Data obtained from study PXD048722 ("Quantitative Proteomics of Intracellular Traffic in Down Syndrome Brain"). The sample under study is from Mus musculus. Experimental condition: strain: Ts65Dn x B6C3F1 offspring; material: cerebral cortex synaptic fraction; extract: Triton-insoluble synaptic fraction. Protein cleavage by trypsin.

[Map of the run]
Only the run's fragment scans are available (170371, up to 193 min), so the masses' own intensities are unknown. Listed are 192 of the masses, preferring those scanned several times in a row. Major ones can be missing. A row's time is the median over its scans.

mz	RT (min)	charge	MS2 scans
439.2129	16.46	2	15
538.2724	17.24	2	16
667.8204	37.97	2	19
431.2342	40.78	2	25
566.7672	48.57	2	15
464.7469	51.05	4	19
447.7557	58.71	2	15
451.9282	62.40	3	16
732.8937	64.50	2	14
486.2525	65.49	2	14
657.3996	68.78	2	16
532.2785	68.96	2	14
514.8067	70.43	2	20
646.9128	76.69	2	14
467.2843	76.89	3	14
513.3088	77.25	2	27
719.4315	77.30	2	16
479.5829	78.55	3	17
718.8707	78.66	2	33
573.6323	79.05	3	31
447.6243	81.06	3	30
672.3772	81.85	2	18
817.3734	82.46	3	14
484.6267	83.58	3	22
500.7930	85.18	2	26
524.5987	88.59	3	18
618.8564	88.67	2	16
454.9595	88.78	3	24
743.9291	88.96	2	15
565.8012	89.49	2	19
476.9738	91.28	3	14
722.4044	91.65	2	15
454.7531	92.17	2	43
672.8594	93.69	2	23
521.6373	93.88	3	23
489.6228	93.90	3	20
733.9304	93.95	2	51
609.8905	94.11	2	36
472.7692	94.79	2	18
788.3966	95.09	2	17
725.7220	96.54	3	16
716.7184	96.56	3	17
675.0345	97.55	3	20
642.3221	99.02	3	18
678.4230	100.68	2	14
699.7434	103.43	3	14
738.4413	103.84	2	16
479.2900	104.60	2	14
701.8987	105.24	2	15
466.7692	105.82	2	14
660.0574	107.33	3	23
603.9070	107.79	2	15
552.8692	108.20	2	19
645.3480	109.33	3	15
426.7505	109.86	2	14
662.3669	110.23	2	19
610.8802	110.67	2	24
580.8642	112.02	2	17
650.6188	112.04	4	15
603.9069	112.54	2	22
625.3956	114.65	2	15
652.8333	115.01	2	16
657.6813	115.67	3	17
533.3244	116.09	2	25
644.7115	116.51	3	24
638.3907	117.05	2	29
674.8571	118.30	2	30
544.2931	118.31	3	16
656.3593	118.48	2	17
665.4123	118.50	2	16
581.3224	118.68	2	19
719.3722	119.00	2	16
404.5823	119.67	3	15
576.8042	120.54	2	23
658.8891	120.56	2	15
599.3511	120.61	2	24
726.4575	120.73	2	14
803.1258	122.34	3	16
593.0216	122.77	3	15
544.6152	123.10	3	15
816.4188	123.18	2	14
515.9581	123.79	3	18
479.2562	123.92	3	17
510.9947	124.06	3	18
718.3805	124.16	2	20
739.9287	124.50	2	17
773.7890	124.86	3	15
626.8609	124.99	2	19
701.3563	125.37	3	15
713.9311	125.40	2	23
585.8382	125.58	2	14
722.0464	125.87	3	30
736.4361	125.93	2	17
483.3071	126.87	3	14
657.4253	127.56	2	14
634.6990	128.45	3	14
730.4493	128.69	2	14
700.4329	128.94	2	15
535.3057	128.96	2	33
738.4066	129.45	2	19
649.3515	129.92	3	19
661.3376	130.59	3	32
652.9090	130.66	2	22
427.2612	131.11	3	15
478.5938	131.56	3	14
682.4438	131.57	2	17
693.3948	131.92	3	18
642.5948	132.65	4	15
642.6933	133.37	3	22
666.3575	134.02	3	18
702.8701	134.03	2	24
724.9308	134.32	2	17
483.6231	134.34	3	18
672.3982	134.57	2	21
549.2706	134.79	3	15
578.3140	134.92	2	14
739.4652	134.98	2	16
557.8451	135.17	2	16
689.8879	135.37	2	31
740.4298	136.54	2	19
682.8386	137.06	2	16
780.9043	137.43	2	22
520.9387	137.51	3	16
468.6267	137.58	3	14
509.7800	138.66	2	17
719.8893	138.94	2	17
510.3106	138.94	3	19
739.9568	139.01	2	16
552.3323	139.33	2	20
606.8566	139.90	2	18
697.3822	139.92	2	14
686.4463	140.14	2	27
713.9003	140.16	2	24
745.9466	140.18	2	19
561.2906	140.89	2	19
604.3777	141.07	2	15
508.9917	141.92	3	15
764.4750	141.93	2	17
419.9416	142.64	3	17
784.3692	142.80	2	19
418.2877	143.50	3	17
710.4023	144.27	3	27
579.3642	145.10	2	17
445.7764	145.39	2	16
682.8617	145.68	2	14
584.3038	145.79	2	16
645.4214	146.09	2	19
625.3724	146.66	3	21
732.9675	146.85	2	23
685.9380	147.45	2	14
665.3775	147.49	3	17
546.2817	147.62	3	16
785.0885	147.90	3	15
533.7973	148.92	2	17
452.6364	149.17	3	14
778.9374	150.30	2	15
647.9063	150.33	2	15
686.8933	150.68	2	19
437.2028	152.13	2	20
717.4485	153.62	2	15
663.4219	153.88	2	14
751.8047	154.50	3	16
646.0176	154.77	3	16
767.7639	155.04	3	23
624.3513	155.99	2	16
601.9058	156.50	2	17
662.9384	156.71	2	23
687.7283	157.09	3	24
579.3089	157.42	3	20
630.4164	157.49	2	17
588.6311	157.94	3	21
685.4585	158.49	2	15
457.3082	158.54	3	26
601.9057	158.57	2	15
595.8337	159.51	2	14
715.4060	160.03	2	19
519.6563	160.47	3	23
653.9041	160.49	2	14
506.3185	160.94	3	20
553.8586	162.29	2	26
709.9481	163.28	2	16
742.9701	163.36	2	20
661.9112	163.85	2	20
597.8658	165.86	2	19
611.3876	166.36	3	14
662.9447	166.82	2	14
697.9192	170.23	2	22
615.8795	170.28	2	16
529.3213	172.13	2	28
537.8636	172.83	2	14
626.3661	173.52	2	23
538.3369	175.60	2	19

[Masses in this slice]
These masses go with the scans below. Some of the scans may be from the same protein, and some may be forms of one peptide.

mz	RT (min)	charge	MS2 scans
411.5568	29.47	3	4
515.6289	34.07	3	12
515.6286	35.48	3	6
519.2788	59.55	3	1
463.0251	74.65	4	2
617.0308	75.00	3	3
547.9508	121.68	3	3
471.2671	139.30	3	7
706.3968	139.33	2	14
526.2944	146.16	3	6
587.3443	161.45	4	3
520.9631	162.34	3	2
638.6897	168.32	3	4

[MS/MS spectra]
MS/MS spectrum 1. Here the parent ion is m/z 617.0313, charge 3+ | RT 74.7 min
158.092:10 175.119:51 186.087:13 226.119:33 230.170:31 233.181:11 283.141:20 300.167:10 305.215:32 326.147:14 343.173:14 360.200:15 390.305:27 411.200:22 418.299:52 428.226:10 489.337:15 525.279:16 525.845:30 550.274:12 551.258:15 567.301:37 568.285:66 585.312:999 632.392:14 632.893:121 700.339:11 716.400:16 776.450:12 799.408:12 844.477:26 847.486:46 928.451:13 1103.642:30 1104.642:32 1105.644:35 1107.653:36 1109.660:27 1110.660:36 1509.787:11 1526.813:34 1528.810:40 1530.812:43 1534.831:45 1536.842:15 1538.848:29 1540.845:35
Labelled peaks:
175.12  y1 +R
360.20  y3 +GQ
585.31  y5 +PQ
700.34  y6 +D
799.41  y7 +V
928.45  y8 +E
716.40  y10++ +AK[TMTpro]
418.30  b1 +[TMTpro]-I
489.34  b2 +A
525.85  b4++ +K[TMTpro]E
632.89  b6++ +VD
158.09  y1-NH3
343.17  y3-NH3
568.29  y5-NH3
390.31  a1
186.09  internal-QG
226.12  internal-PQ
283.14  internal-PQG
411.20  internal-PQGQ
776.45  internal-K[TMTpro]EVD
305.22  cleaved tag
Peptide matches:
1. [TMTpro]-IAK[TMTpro]EVDPQGQR, firm

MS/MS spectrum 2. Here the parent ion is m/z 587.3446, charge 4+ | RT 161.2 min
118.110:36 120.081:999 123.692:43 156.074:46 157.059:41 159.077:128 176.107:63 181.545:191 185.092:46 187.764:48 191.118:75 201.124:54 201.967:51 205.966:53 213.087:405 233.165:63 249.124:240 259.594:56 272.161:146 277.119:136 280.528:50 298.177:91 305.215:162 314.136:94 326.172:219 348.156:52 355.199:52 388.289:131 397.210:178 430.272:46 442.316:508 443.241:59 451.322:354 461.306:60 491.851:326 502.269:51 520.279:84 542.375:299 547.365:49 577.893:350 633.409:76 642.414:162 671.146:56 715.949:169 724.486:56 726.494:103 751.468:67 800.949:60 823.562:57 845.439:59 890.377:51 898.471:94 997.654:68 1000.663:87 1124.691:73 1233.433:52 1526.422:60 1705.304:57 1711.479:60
Labelled peaks:
451.32  y1 +K[TMTpro]
442.32  y2++ +K[TMTpro]
491.85  y3++ +V
542.38  y4++ +T
577.89  y5++ +A
642.41  y6++ +E
715.95  y7++ +F
751.47  y8++ +A
159.08  b2 +TG
272.16  b3 +L
520.28  b5 +FT
845.44  b8 +PDL
633.41  y6-H2O++
502.27  b5-H2O
898.47  b9-H2O
185.09  internal-PD-CO
201.12  internal-TV
213.09  internal-PD
249.12  internal-FT
277.12  internal-FE
314.14  internal-TPD
326.17  internal-PDL
348.16  internal-AFE
397.21  internal-PDLA
120.08  imm(F)
305.22  cleaved tag
Peptide matches:
1. TGLFTPDLAFEATVK[TMTpro]K[TMTpro], firm

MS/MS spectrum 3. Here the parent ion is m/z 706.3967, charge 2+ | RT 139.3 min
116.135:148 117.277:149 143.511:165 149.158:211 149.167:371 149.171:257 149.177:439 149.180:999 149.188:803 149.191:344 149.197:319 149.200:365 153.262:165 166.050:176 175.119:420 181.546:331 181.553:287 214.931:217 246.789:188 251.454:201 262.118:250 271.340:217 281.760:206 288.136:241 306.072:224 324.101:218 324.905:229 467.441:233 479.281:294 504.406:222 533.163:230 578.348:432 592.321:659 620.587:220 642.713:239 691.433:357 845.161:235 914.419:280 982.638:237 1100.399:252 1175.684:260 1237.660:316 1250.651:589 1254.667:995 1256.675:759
Labelled peaks:
175.12  y1 +R
592.32  y5
479.28  b2 +[TMTpro]-SS
578.35  b3 +V
691.43  b4 +L
Peptide matches:
1. [TMTpro]-SSVLENFVGR, firm

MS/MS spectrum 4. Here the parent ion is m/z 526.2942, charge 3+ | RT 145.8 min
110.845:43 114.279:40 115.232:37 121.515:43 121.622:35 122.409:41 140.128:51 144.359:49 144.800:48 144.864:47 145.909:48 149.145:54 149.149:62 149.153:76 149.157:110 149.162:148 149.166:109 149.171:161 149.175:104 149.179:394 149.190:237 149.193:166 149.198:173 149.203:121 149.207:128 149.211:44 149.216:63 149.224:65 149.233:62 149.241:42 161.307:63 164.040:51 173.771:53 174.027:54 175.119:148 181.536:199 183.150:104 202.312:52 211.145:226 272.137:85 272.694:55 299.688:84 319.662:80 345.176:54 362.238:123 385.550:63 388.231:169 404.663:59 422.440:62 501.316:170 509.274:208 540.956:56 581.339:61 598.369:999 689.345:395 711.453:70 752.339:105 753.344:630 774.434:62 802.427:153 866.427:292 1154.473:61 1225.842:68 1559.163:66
Labelled peaks:
175.12  y1 +R
388.23  y3 +VN
501.32  y4 +L
598.37  y5 +P
299.69  y5++
711.45  y6 +I
362.24  b1 +[TMTpro]-G
509.27  b2 +M[Oxidation]
753.34  b4 +ED
866.43  b5 +L
272.14  y2-NH3
581.34  y5-NH3
689.35  b4-CH4SO
802.43  b5-CH4SO
Peptide matches:
1. [TMTpro]-GM[Oxidation]EDLIPLVNR, firm

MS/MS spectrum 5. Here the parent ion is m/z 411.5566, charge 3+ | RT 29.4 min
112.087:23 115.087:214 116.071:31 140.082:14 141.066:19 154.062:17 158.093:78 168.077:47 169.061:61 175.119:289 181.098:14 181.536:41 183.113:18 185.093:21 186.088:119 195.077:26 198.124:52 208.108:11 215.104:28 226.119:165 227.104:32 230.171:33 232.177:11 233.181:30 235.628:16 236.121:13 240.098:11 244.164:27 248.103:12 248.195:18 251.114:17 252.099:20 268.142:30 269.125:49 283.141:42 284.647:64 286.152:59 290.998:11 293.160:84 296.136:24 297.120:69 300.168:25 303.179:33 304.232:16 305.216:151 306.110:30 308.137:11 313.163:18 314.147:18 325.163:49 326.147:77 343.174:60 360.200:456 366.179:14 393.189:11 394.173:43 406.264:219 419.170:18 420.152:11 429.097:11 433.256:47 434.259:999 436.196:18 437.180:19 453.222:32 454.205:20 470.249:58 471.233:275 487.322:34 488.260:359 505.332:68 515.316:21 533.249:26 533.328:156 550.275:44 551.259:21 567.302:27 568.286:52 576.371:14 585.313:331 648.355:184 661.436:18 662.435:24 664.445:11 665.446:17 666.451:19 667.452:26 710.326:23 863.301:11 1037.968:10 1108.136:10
Compared with scan 1, the neutral mass is about 616.42 Da lighter. The peaks in common include scan 1's y1, y3 and y5.
Labelled peaks:
175.12  y1 +R
303.18  y2 +Q
360.20  y3 +G
488.26  y4 +Q
585.31  y5 +P
293.16  y5++
434.26  b1 +[TMTpro]-E
533.33  b2 +V
648.36  b3 +D
158.09  y1-NH3
286.15  y2-NH3
343.17  y3-NH3
470.25  y4-H2O
471.23  y4-NH3
236.12  y4-NH3++
568.29  y5-NH3
284.65  y5-NH3++
515.32  b2-H2O
406.26  a1
505.33  a2
186.09  internal-QG
198.12  internal-PQ-CO
215.10  internal-VD
226.12  internal-PQ
283.14  internal-PQG
314.15  internal-QGQ
112.09  imm(R-NH3)
305.22  cleaved tag
Peptide matches:
1. [TMTpro]-EVDPQGQR, firm

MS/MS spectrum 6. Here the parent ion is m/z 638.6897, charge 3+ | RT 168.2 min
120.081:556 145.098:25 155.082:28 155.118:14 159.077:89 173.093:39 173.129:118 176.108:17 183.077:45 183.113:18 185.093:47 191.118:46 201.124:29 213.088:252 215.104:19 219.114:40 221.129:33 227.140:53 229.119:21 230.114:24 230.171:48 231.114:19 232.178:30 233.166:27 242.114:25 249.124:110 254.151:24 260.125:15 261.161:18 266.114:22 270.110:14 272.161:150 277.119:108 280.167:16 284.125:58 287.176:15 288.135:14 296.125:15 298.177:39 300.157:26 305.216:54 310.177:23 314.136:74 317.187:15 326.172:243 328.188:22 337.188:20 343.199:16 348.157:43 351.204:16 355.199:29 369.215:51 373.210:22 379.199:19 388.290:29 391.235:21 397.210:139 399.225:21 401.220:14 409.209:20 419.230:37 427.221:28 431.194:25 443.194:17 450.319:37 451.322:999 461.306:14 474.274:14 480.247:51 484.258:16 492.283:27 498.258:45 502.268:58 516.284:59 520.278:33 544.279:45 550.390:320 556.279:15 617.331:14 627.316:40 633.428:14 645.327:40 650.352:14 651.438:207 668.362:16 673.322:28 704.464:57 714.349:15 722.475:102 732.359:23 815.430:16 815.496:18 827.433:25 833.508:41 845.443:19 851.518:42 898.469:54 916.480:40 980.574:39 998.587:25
Compared with scan 2, the neutral mass is about 432.30 Da lighter. The peaks in common include that scan's b2, b3, b5, b8 and y1.
Labelled peaks:
451.32  y1 +K[TMTpro]
550.39  y2 +V
651.44  y3 +T
722.48  y4 +A
851.52  y5 +E
998.59  y6 +F
159.08  b2 +TG
272.16  b3 +L
419.23  b4 +F
520.28  b5 +T
617.33  b6 +P
732.36  b7 +D
845.44  b8 +L
916.48  b9 +A
633.43  y3-H2O
704.46  y4-H2O
833.51  y5-H2O
980.57  y6-H2O
254.15  b3-H2O
401.22  b4-H2O
502.27  b5-H2O
714.35  b7-H2O
827.43  b8-H2O
898.47  b9-H2O
391.24  a4
492.28  a5
145.10  internal-AT-CO
155.08  internal-AT-H2O
173.09  internal-AT
173.13  internal-TV-CO
183.11  internal-TV-H2O
185.09  internal-PD-CO
191.12  internal-AF-CO
201.12  internal-TV
213.09  internal-PD
219.11  internal-AF
221.13  internal-FT-CO
229.12  internal-DL
231.11  internal-FT-H2O
233.17  internal-LF-CO
249.12  internal-FT
261.16  internal-LF
277.12  internal-FE
296.13  internal-TPD-H2O
300.16  internal-DLA
314.14  internal-TPD
326.17  internal-PDL
348.16  internal-AFE
397.21  internal-PDLA
427.22  internal-TPDL
544.28  internal-PDLAF
673.32  internal-PDLAFE
120.08  imm(F)
305.22  cleaved tag
Peptide matches:
1. TGLFTPDLAFEATVK[TMTpro], firm

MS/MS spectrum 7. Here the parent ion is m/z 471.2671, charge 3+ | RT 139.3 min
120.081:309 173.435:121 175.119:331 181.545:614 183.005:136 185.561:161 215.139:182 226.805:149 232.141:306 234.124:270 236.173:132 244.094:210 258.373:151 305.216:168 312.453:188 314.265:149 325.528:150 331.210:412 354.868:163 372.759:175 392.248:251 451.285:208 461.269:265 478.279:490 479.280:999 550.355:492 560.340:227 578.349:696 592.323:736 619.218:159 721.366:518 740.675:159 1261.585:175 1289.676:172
The same neutral mass as scan 3, at another charge and at about the same time. Recurring here: scan 3's b2, b3, y1 and y5.
Labelled peaks:
175.12  y1 +R
232.14  y2 +G
331.21  y3 +V
478.28  y4 +F
592.32  y5 +N
721.37  y6 +E
392.25  b1 +[TMTpro]-S
479.28  b2 +S
578.35  b3 +V
461.27  b2-H2O
560.34  b3-H2O
451.29  a2
550.36  a3
244.09  internal-EN
120.08  imm(F)
305.22  cleaved tag
Peptide matches:
1. [TMTpro]-SSVLENFVGR, firm

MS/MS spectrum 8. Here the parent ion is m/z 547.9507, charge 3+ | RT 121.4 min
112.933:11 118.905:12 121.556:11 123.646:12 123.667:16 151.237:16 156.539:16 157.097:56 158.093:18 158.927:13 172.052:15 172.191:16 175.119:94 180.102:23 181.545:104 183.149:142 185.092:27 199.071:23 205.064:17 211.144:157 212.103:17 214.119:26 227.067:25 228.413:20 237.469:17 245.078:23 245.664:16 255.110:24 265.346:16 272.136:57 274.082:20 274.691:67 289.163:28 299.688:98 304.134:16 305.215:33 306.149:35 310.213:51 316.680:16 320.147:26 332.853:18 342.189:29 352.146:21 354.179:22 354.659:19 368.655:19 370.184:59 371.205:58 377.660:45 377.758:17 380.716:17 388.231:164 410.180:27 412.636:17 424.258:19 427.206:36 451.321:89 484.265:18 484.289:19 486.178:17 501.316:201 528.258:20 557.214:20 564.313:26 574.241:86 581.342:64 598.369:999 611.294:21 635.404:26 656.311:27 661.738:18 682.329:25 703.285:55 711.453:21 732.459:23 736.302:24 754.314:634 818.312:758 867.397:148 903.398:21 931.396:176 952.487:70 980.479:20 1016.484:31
Relative to scan 4, the neutral mass is about 64.97 Da heavier. Recurring here: scan 4's y1, y3, y4, y5, y5++ and y6. Shifted by that mass: scan 4's b1 to 427.21 (b4 here), b2 to 574.24 (b5 here), b4 to 818.31 (b7 here), b5 to 931.40 (b8 here).
Labelled peaks:
175.12  y1 +R
289.16  y2 +N
388.23  y3 +V
501.32  y4 +L
598.37  y5 +P
299.69  y5++
711.45  y6 +I
370.18  b3 +[Acetyl]-GNR
427.21  b4 +G
574.24  b5 +M[Oxidation]
703.29  b6 +E
352.15  b6++
818.31  b7 +D
931.40  b8 +L
158.09  y1-NH3
272.14  y2-NH3
371.21  y3-NH3
484.29  y4-NH3
581.34  y5-NH3
410.18  b4-NH3
557.21  b5-NH3
754.31  b7-CH4SO
867.40  b8-CH4SO
980.48  b9-CH4SO
342.19  a3
903.40  a8
183.15  internal-IP-CO
205.06  internal-GM[Oxidation]
211.14  internal-IP
214.12  internal-VN
227.07  internal-ED-H2O
245.08  internal-ED
310.21  internal-PLV
424.26  internal-PLVN
Peptide matches:
1. [Acetyl]-GNRGM[Oxidation]EDLIPLVNR, firm

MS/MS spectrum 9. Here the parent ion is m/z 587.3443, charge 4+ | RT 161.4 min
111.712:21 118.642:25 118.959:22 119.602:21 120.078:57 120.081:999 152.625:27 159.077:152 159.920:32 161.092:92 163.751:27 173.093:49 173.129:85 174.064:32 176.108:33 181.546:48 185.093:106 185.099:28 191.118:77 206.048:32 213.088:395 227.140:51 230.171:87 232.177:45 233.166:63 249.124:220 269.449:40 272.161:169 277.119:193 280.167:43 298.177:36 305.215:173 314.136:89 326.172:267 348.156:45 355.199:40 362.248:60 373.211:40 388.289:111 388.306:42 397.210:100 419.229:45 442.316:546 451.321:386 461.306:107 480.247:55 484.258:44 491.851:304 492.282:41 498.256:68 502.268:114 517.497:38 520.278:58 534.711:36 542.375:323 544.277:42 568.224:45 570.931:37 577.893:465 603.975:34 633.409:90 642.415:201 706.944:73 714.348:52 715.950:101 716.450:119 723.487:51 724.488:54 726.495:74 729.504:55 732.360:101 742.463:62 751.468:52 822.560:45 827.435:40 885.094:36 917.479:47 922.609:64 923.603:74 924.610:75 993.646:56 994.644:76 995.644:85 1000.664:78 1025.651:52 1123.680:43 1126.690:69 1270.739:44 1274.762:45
The same precursor as scan 2 and at about the same time. Recurring here: scan 2's y1, y2++, y3++, y4++, y5++, y6++, y7++ and y8++.
Labelled peaks:
451.32  y1 +K[TMTpro]
442.32  y2++ +K[TMTpro]
491.85  y3++ +V
542.38  y4++ +T
577.89  y5++ +A
642.42  y6++ +E
715.95  y7++ +F
751.47  y8++ +A
159.08  b2 +TG
272.16  b3 +L
419.23  b4 +F
520.28  b5 +T
732.36  b7 +PD
633.41  y6-H2O++
706.94  y7-H2O++
742.46  y8-H2O++
502.27  b5-H2O
714.35  b7-H2O
827.44  b8-H2O
492.28  a5
173.09  internal-AT
185.09  internal-PD-CO
213.09  internal-PD
249.12  internal-FT
277.12  internal-FE
314.14  internal-TPD
326.17  internal-PDL
348.16  internal-AFE
397.21  internal-PDLA
544.28  internal-PDLAF
120.08  imm(F)
305.22  cleaved tag
716.45  y7++ iso1
Peptide matches:
1. TGLFTPDLAFEATVK[TMTpro]K[TMTpro], firm

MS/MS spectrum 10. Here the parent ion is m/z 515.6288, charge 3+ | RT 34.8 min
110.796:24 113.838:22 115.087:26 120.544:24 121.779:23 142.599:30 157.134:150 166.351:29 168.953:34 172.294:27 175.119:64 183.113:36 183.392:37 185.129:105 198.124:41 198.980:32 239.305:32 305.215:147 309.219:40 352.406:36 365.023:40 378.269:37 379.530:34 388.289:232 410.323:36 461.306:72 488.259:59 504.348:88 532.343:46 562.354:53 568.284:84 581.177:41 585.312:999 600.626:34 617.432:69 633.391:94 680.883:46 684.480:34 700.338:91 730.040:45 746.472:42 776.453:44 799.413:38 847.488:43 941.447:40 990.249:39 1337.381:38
Compared with scan 1, the neutral mass is about 304.21 Da lighter. Recurring here: that scan's y1, y5, y6 and y7. Shifted by that mass: that scan's b2 to 185.13.
Labelled peaks:
175.12  y1 +R
488.26  y4 +QGQ
585.31  y5 +P
700.34  y6 +D
799.41  y7 +V
680.88  y9++ +K[TMTpro]E
185.13  b2 +IA
617.43  b3 +K[TMTpro]
309.22  b3++
746.47  b4 +E
568.28  y5-NH3
157.13  a2
504.35  internal-AK[TMTpro]
562.35  internal-K[TMTpro]E
633.39  internal-AK[TMTpro]E
776.45  internal-K[TMTpro]EVD
305.22  cleaved tag
Peptide matches:
1. IAK[TMTpro]EVDPQGQR, firm

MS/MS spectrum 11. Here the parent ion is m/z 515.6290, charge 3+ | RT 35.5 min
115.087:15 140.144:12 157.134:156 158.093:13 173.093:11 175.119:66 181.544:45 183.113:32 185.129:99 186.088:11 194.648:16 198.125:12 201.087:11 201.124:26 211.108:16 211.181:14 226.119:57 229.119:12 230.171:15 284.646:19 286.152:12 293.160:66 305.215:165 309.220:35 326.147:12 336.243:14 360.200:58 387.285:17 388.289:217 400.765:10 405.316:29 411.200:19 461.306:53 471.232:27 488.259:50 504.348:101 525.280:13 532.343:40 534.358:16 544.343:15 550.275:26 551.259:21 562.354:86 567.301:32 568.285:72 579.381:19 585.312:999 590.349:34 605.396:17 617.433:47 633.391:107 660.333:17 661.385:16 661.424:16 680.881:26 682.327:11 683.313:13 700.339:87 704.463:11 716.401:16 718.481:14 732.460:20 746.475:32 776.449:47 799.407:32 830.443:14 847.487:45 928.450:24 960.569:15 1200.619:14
Same precursor as scan 10. Shared peaks include that scan's b3++, b4, y1, y4, y5, y6, y7 and y9++.
Labelled peaks:
175.12  y1 +R
360.20  y3 +GQ
488.26  y4 +Q
585.31  y5 +P
293.16  y5++
700.34  y6 +D
799.41  y7 +V
928.45  y8 +E
680.88  y9++ +K[TMTpro]
716.40  y10++ +A
185.13  b2 +IA
617.43  b3 +K[TMTpro]
309.22  b3++
746.48  b4 +E
960.57  b6 +VD
158.09  y1-NH3
286.15  y2-NH3
471.23  y4-NH3
568.29  y5-NH3
284.65  y5-NH3++
682.33  y6-H2O
683.31  y6-NH3
157.13  a2
718.48  a4
186.09  internal-QG
198.13  internal-PQ-CO
201.12  internal-EV-CO
211.11  internal-EV-H2O
226.12  internal-PQ
229.12  internal-EV
411.20  internal-PQGQ
504.35  internal-AK[TMTpro]
534.36  internal-K[TMTpro]E-CO
544.34  internal-K[TMTpro]E-H2O
562.35  internal-K[TMTpro]E
633.39  internal-AK[TMTpro]E
661.42  internal-K[TMTpro]EV
732.46  internal-AK[TMTpro]EV
776.45  internal-K[TMTpro]EVD
305.22  cleaved tag
Peptide matches:
1. IAK[TMTpro]EVDPQGQR, firm

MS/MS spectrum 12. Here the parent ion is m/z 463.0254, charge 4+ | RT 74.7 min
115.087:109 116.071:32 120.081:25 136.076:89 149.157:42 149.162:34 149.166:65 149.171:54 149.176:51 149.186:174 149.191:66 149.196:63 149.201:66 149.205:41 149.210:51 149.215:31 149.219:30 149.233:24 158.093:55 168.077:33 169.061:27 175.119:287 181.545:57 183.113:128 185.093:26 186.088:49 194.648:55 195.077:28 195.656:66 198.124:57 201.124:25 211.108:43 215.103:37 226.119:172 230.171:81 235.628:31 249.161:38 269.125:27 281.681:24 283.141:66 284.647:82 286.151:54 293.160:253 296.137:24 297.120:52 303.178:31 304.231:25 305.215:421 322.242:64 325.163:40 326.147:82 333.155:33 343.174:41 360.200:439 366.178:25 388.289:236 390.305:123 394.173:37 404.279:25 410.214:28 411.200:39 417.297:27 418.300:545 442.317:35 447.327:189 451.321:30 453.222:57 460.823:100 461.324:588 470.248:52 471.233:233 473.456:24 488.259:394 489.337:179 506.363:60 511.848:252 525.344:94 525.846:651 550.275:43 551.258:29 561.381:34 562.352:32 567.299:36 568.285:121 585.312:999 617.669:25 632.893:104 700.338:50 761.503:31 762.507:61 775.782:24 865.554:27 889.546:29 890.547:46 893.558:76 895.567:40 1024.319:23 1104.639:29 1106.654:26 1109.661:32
Same neutral mass as scan 1, in a different charge state and at about the same time. Shared peaks include scan 1's b1, b2, b4++, b6++, y1, y3, y5 and y6.
Labelled peaks:
175.12  y1 +R
303.18  y2 +Q
360.20  y3 +G
488.26  y4 +Q
585.31  y5 +P
293.16  y5++
700.34  y6 +D
418.30  b1 +[TMTpro]-I
489.34  b2 +A
461.32  b3++ +K[TMTpro]
525.85  b4++ +E
632.89  b6++ +VD
158.09  y1-NH3
286.15  y2-NH3
343.17  y3-NH3
470.25  y4-H2O
471.23  y4-NH3
568.29  y5-NH3
284.65  y5-NH3++
390.31  a1
186.09  internal-QG
198.12  internal-PQ-CO
215.10  internal-VD
226.12  internal-PQ
283.14  internal-PQG
411.20  internal-PQGQ
562.35  internal-K[TMTpro]E
305.22  cleaved tag
Peptide matches:
1. [TMTpro]-IAK[TMTpro]EVDPQGQR, firm

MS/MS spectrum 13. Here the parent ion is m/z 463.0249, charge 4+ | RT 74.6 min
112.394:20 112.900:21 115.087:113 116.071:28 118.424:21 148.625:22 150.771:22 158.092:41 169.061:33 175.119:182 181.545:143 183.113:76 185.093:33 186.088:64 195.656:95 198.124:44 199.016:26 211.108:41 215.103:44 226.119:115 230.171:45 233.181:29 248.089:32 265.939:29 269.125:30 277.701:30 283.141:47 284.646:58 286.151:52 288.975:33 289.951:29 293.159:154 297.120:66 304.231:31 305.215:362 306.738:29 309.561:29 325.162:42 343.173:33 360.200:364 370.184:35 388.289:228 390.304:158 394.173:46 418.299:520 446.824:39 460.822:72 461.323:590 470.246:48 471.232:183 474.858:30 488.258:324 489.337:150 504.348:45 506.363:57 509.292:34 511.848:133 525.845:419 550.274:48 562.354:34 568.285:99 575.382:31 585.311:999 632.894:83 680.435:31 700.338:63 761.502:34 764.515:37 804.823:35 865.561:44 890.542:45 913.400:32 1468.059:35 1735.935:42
The same neutral mass as scan 1, in a different charge state and at about the same time. Recurring here: scan 1's b1, b2, b4++, b6++, y1, y3, y5 and y6.
Labelled peaks:
175.12  y1 +R
360.20  y3 +GQ
488.26  y4 +Q
585.31  y5 +P
293.16  y5++
700.34  y6 +D
418.30  b1 +[TMTpro]-I
489.34  b2 +A
461.32  b3++ +K[TMTpro]
525.85  b4++ +E
575.38  b5++ +V
632.89  b6++ +D
158.09  y1-NH3
286.15  y2-NH3
343.17  y3-NH3
470.25  y4-H2O
471.23  y4-NH3
568.29  y5-NH3
284.65  y5-NH3++
390.30  a1
186.09  internal-QG
198.12  internal-PQ-CO
215.10  internal-VD
226.12  internal-PQ
283.14  internal-PQG
504.35  internal-AK[TMTpro]
562.35  internal-K[TMTpro]E
305.22  cleaved tag
Peptide matches:
1. [TMTpro]-IAK[TMTpro]EVDPQGQR, firm

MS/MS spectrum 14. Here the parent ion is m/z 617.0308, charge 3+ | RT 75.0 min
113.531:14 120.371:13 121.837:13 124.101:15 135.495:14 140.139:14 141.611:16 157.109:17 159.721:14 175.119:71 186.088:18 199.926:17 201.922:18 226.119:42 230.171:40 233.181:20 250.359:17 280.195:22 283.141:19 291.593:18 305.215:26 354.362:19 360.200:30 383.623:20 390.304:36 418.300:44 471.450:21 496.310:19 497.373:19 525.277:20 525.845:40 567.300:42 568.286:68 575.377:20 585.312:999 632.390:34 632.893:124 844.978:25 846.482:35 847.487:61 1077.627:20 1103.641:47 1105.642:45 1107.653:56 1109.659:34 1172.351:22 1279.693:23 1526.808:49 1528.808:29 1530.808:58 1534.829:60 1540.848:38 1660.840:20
The same neutral mass as scan 13, in a different charge state and at about the same time. Recurring here: that scan's b1, b4++, b5++, b6++, y1, y3 and y5.
Labelled peaks:
175.12  y1 +R
360.20  y3 +GQ
585.31  y5 +PQ
418.30  b1 +[TMTpro]-I
525.85  b4++ +AK[TMTpro]E
575.38  b5++ +V
632.89  b6++ +D
157.11  y1-H2O
568.29  y5-NH3
390.30  a1
186.09  internal-QG
226.12  internal-PQ
283.14  internal-PQG
305.22  cleaved tag
Peptide matches:
1. [TMTpro]-IAK[TMTpro]EVDPQGQR, firm

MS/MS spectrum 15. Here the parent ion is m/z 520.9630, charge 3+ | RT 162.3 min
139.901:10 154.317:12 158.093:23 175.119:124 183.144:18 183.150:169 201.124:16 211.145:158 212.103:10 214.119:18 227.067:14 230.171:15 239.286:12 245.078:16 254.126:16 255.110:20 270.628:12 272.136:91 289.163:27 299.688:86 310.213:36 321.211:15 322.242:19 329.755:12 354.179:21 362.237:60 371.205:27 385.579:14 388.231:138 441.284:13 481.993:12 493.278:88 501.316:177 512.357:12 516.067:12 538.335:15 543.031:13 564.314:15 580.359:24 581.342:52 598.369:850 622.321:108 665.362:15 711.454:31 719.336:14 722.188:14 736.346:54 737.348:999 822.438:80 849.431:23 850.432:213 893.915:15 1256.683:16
Relative to scan 4, this peptide measures about 15.99 Da lighter. Recurring here: that scan's b1, y1, y3, y4, y5, y5++ and y6. Shifted by that mass: that scan's b2 to 493.28, b4 to 737.35, b5 to 850.43.
Labelled peaks:
175.12  y1 +R
289.16  y2 +N
388.23  y3 +V
501.32  y4 +L
598.37  y5 +P
299.69  y5++
711.45  y6 +I
362.24  b1 +[TMTpro]-G
493.28  b2 +M
622.32  b3 +E
737.35  b4 +D
850.43  b5 +L
158.09  y1-NH3
272.14  y2-NH3
371.21  y3-NH3
581.34  y5-NH3
719.34  b4-H2O
822.44  a5
183.15  internal-IP-CO
211.15  internal-IP
214.12  internal-VN
227.07  internal-ED-H2O
245.08  internal-ED
310.21  internal-PLV
Peptide matches:
1. [TMTpro]-GMEDLIPLVNR, firm

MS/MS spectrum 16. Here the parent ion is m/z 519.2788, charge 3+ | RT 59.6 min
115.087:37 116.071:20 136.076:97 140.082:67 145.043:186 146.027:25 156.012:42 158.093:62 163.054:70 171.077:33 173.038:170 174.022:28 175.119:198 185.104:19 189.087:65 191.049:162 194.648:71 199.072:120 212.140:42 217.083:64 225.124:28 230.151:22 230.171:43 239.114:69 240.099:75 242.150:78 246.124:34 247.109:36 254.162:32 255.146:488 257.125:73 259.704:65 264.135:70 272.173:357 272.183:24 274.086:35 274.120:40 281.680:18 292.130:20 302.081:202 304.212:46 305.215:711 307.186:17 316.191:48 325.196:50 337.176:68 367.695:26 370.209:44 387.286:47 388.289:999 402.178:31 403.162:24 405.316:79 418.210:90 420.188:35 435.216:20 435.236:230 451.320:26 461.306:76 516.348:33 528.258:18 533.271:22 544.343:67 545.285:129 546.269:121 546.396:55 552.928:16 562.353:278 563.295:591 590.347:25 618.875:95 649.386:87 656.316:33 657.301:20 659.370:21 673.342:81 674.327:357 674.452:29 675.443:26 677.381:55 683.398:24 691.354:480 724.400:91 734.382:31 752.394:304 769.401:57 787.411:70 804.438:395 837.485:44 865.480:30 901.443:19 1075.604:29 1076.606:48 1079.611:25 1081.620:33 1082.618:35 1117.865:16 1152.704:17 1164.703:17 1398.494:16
Labelled peaks:
175.12  y1 +R
272.17  y2 +P
435.24  y3 +Y
563.30  y4 +Q
691.35  y5 +Q
804.44  y6 +L
618.88  y7++ +K[TMTpro]
683.40  y8++ +E
191.05  b2 +CS
752.39  b4 +EK[TMTpro]
865.48  b5 +L
158.09  y1-NH3
254.16  y2-H2O
255.15  y2-NH3
418.21  y3-NH3
545.29  y4-H2O
546.27  y4-NH3
674.33  y5-NH3
787.41  y6-NH3
173.04  b2-H2O
302.08  b3-H2O
734.38  b4-H2O
367.70  b4-H2O++
163.05  a2
724.40  a4
837.49  a5
189.09  internal-SE-CO
199.07  internal-SE-H2O
217.08  internal-SE
242.15  internal-LQ
257.13  internal-QQ
264.14  internal-QY-CO
292.13  internal-QY
370.21  internal-LQQ
420.19  internal-QQY
533.27  internal-LQQY
544.34  internal-EK[TMTpro]-H2O
546.40  internal-K[TMTpro]L
562.35  internal-EK[TMTpro]
649.39  internal-SEK[TMTpro]
674.45  internal-K[TMTpro]LQ
675.44  internal-EK[TMTpro]L
136.08  imm(Y)
305.22  cleaved tag
Peptide matches:
1. CSEK[TMTpro]LQQYPR, firm

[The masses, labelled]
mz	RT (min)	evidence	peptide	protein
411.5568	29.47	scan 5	[TMTpro]-EVDPQGQR	Dnm1
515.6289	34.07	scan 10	IAK[TMTpro]EVDPQGQR	Dnm1
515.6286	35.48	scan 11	IAK[TMTpro]EVDPQGQR	Dnm1
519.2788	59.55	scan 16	CSEK[TMTpro]LQQYPR	a variant or close relative of Dnm1
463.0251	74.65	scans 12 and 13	[TMTpro]-IAK[TMTpro]EVDPQGQR	Dnm1
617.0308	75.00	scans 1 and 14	[TMTpro]-IAK[TMTpro]EVDPQGQR	Dnm1
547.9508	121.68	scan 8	[Acetyl]-GNRGM[Oxidation]EDLIPLVNR	Dnm1
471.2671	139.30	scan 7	[TMTpro]-SSVLENFVGR	Dnm1 (or a close relative)
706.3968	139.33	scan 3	[TMTpro]-SSVLENFVGR	Dnm1 (or a close relative)
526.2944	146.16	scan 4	[TMTpro]-GM[Oxidation]EDLIPLVNR	Dnm1
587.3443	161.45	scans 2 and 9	TGLFTPDLAFEATVK[TMTpro]K[TMTpro]	a variant or close relative of Dnm1
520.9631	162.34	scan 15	[TMTpro]-GMEDLIPLVNR	Dnm1
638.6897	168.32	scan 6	TGLFTPDLAFEATVK[TMTpro]	a variant or close relative of Dnm1

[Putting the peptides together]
- Scans 1, 2, 3, 4, 5, 6, 7, 8, 9, 10, 11, 12, 13, 14, 15 and 16: 8 peptides of Dynamin-1 (Dnm1, P39053) or of its close relatives.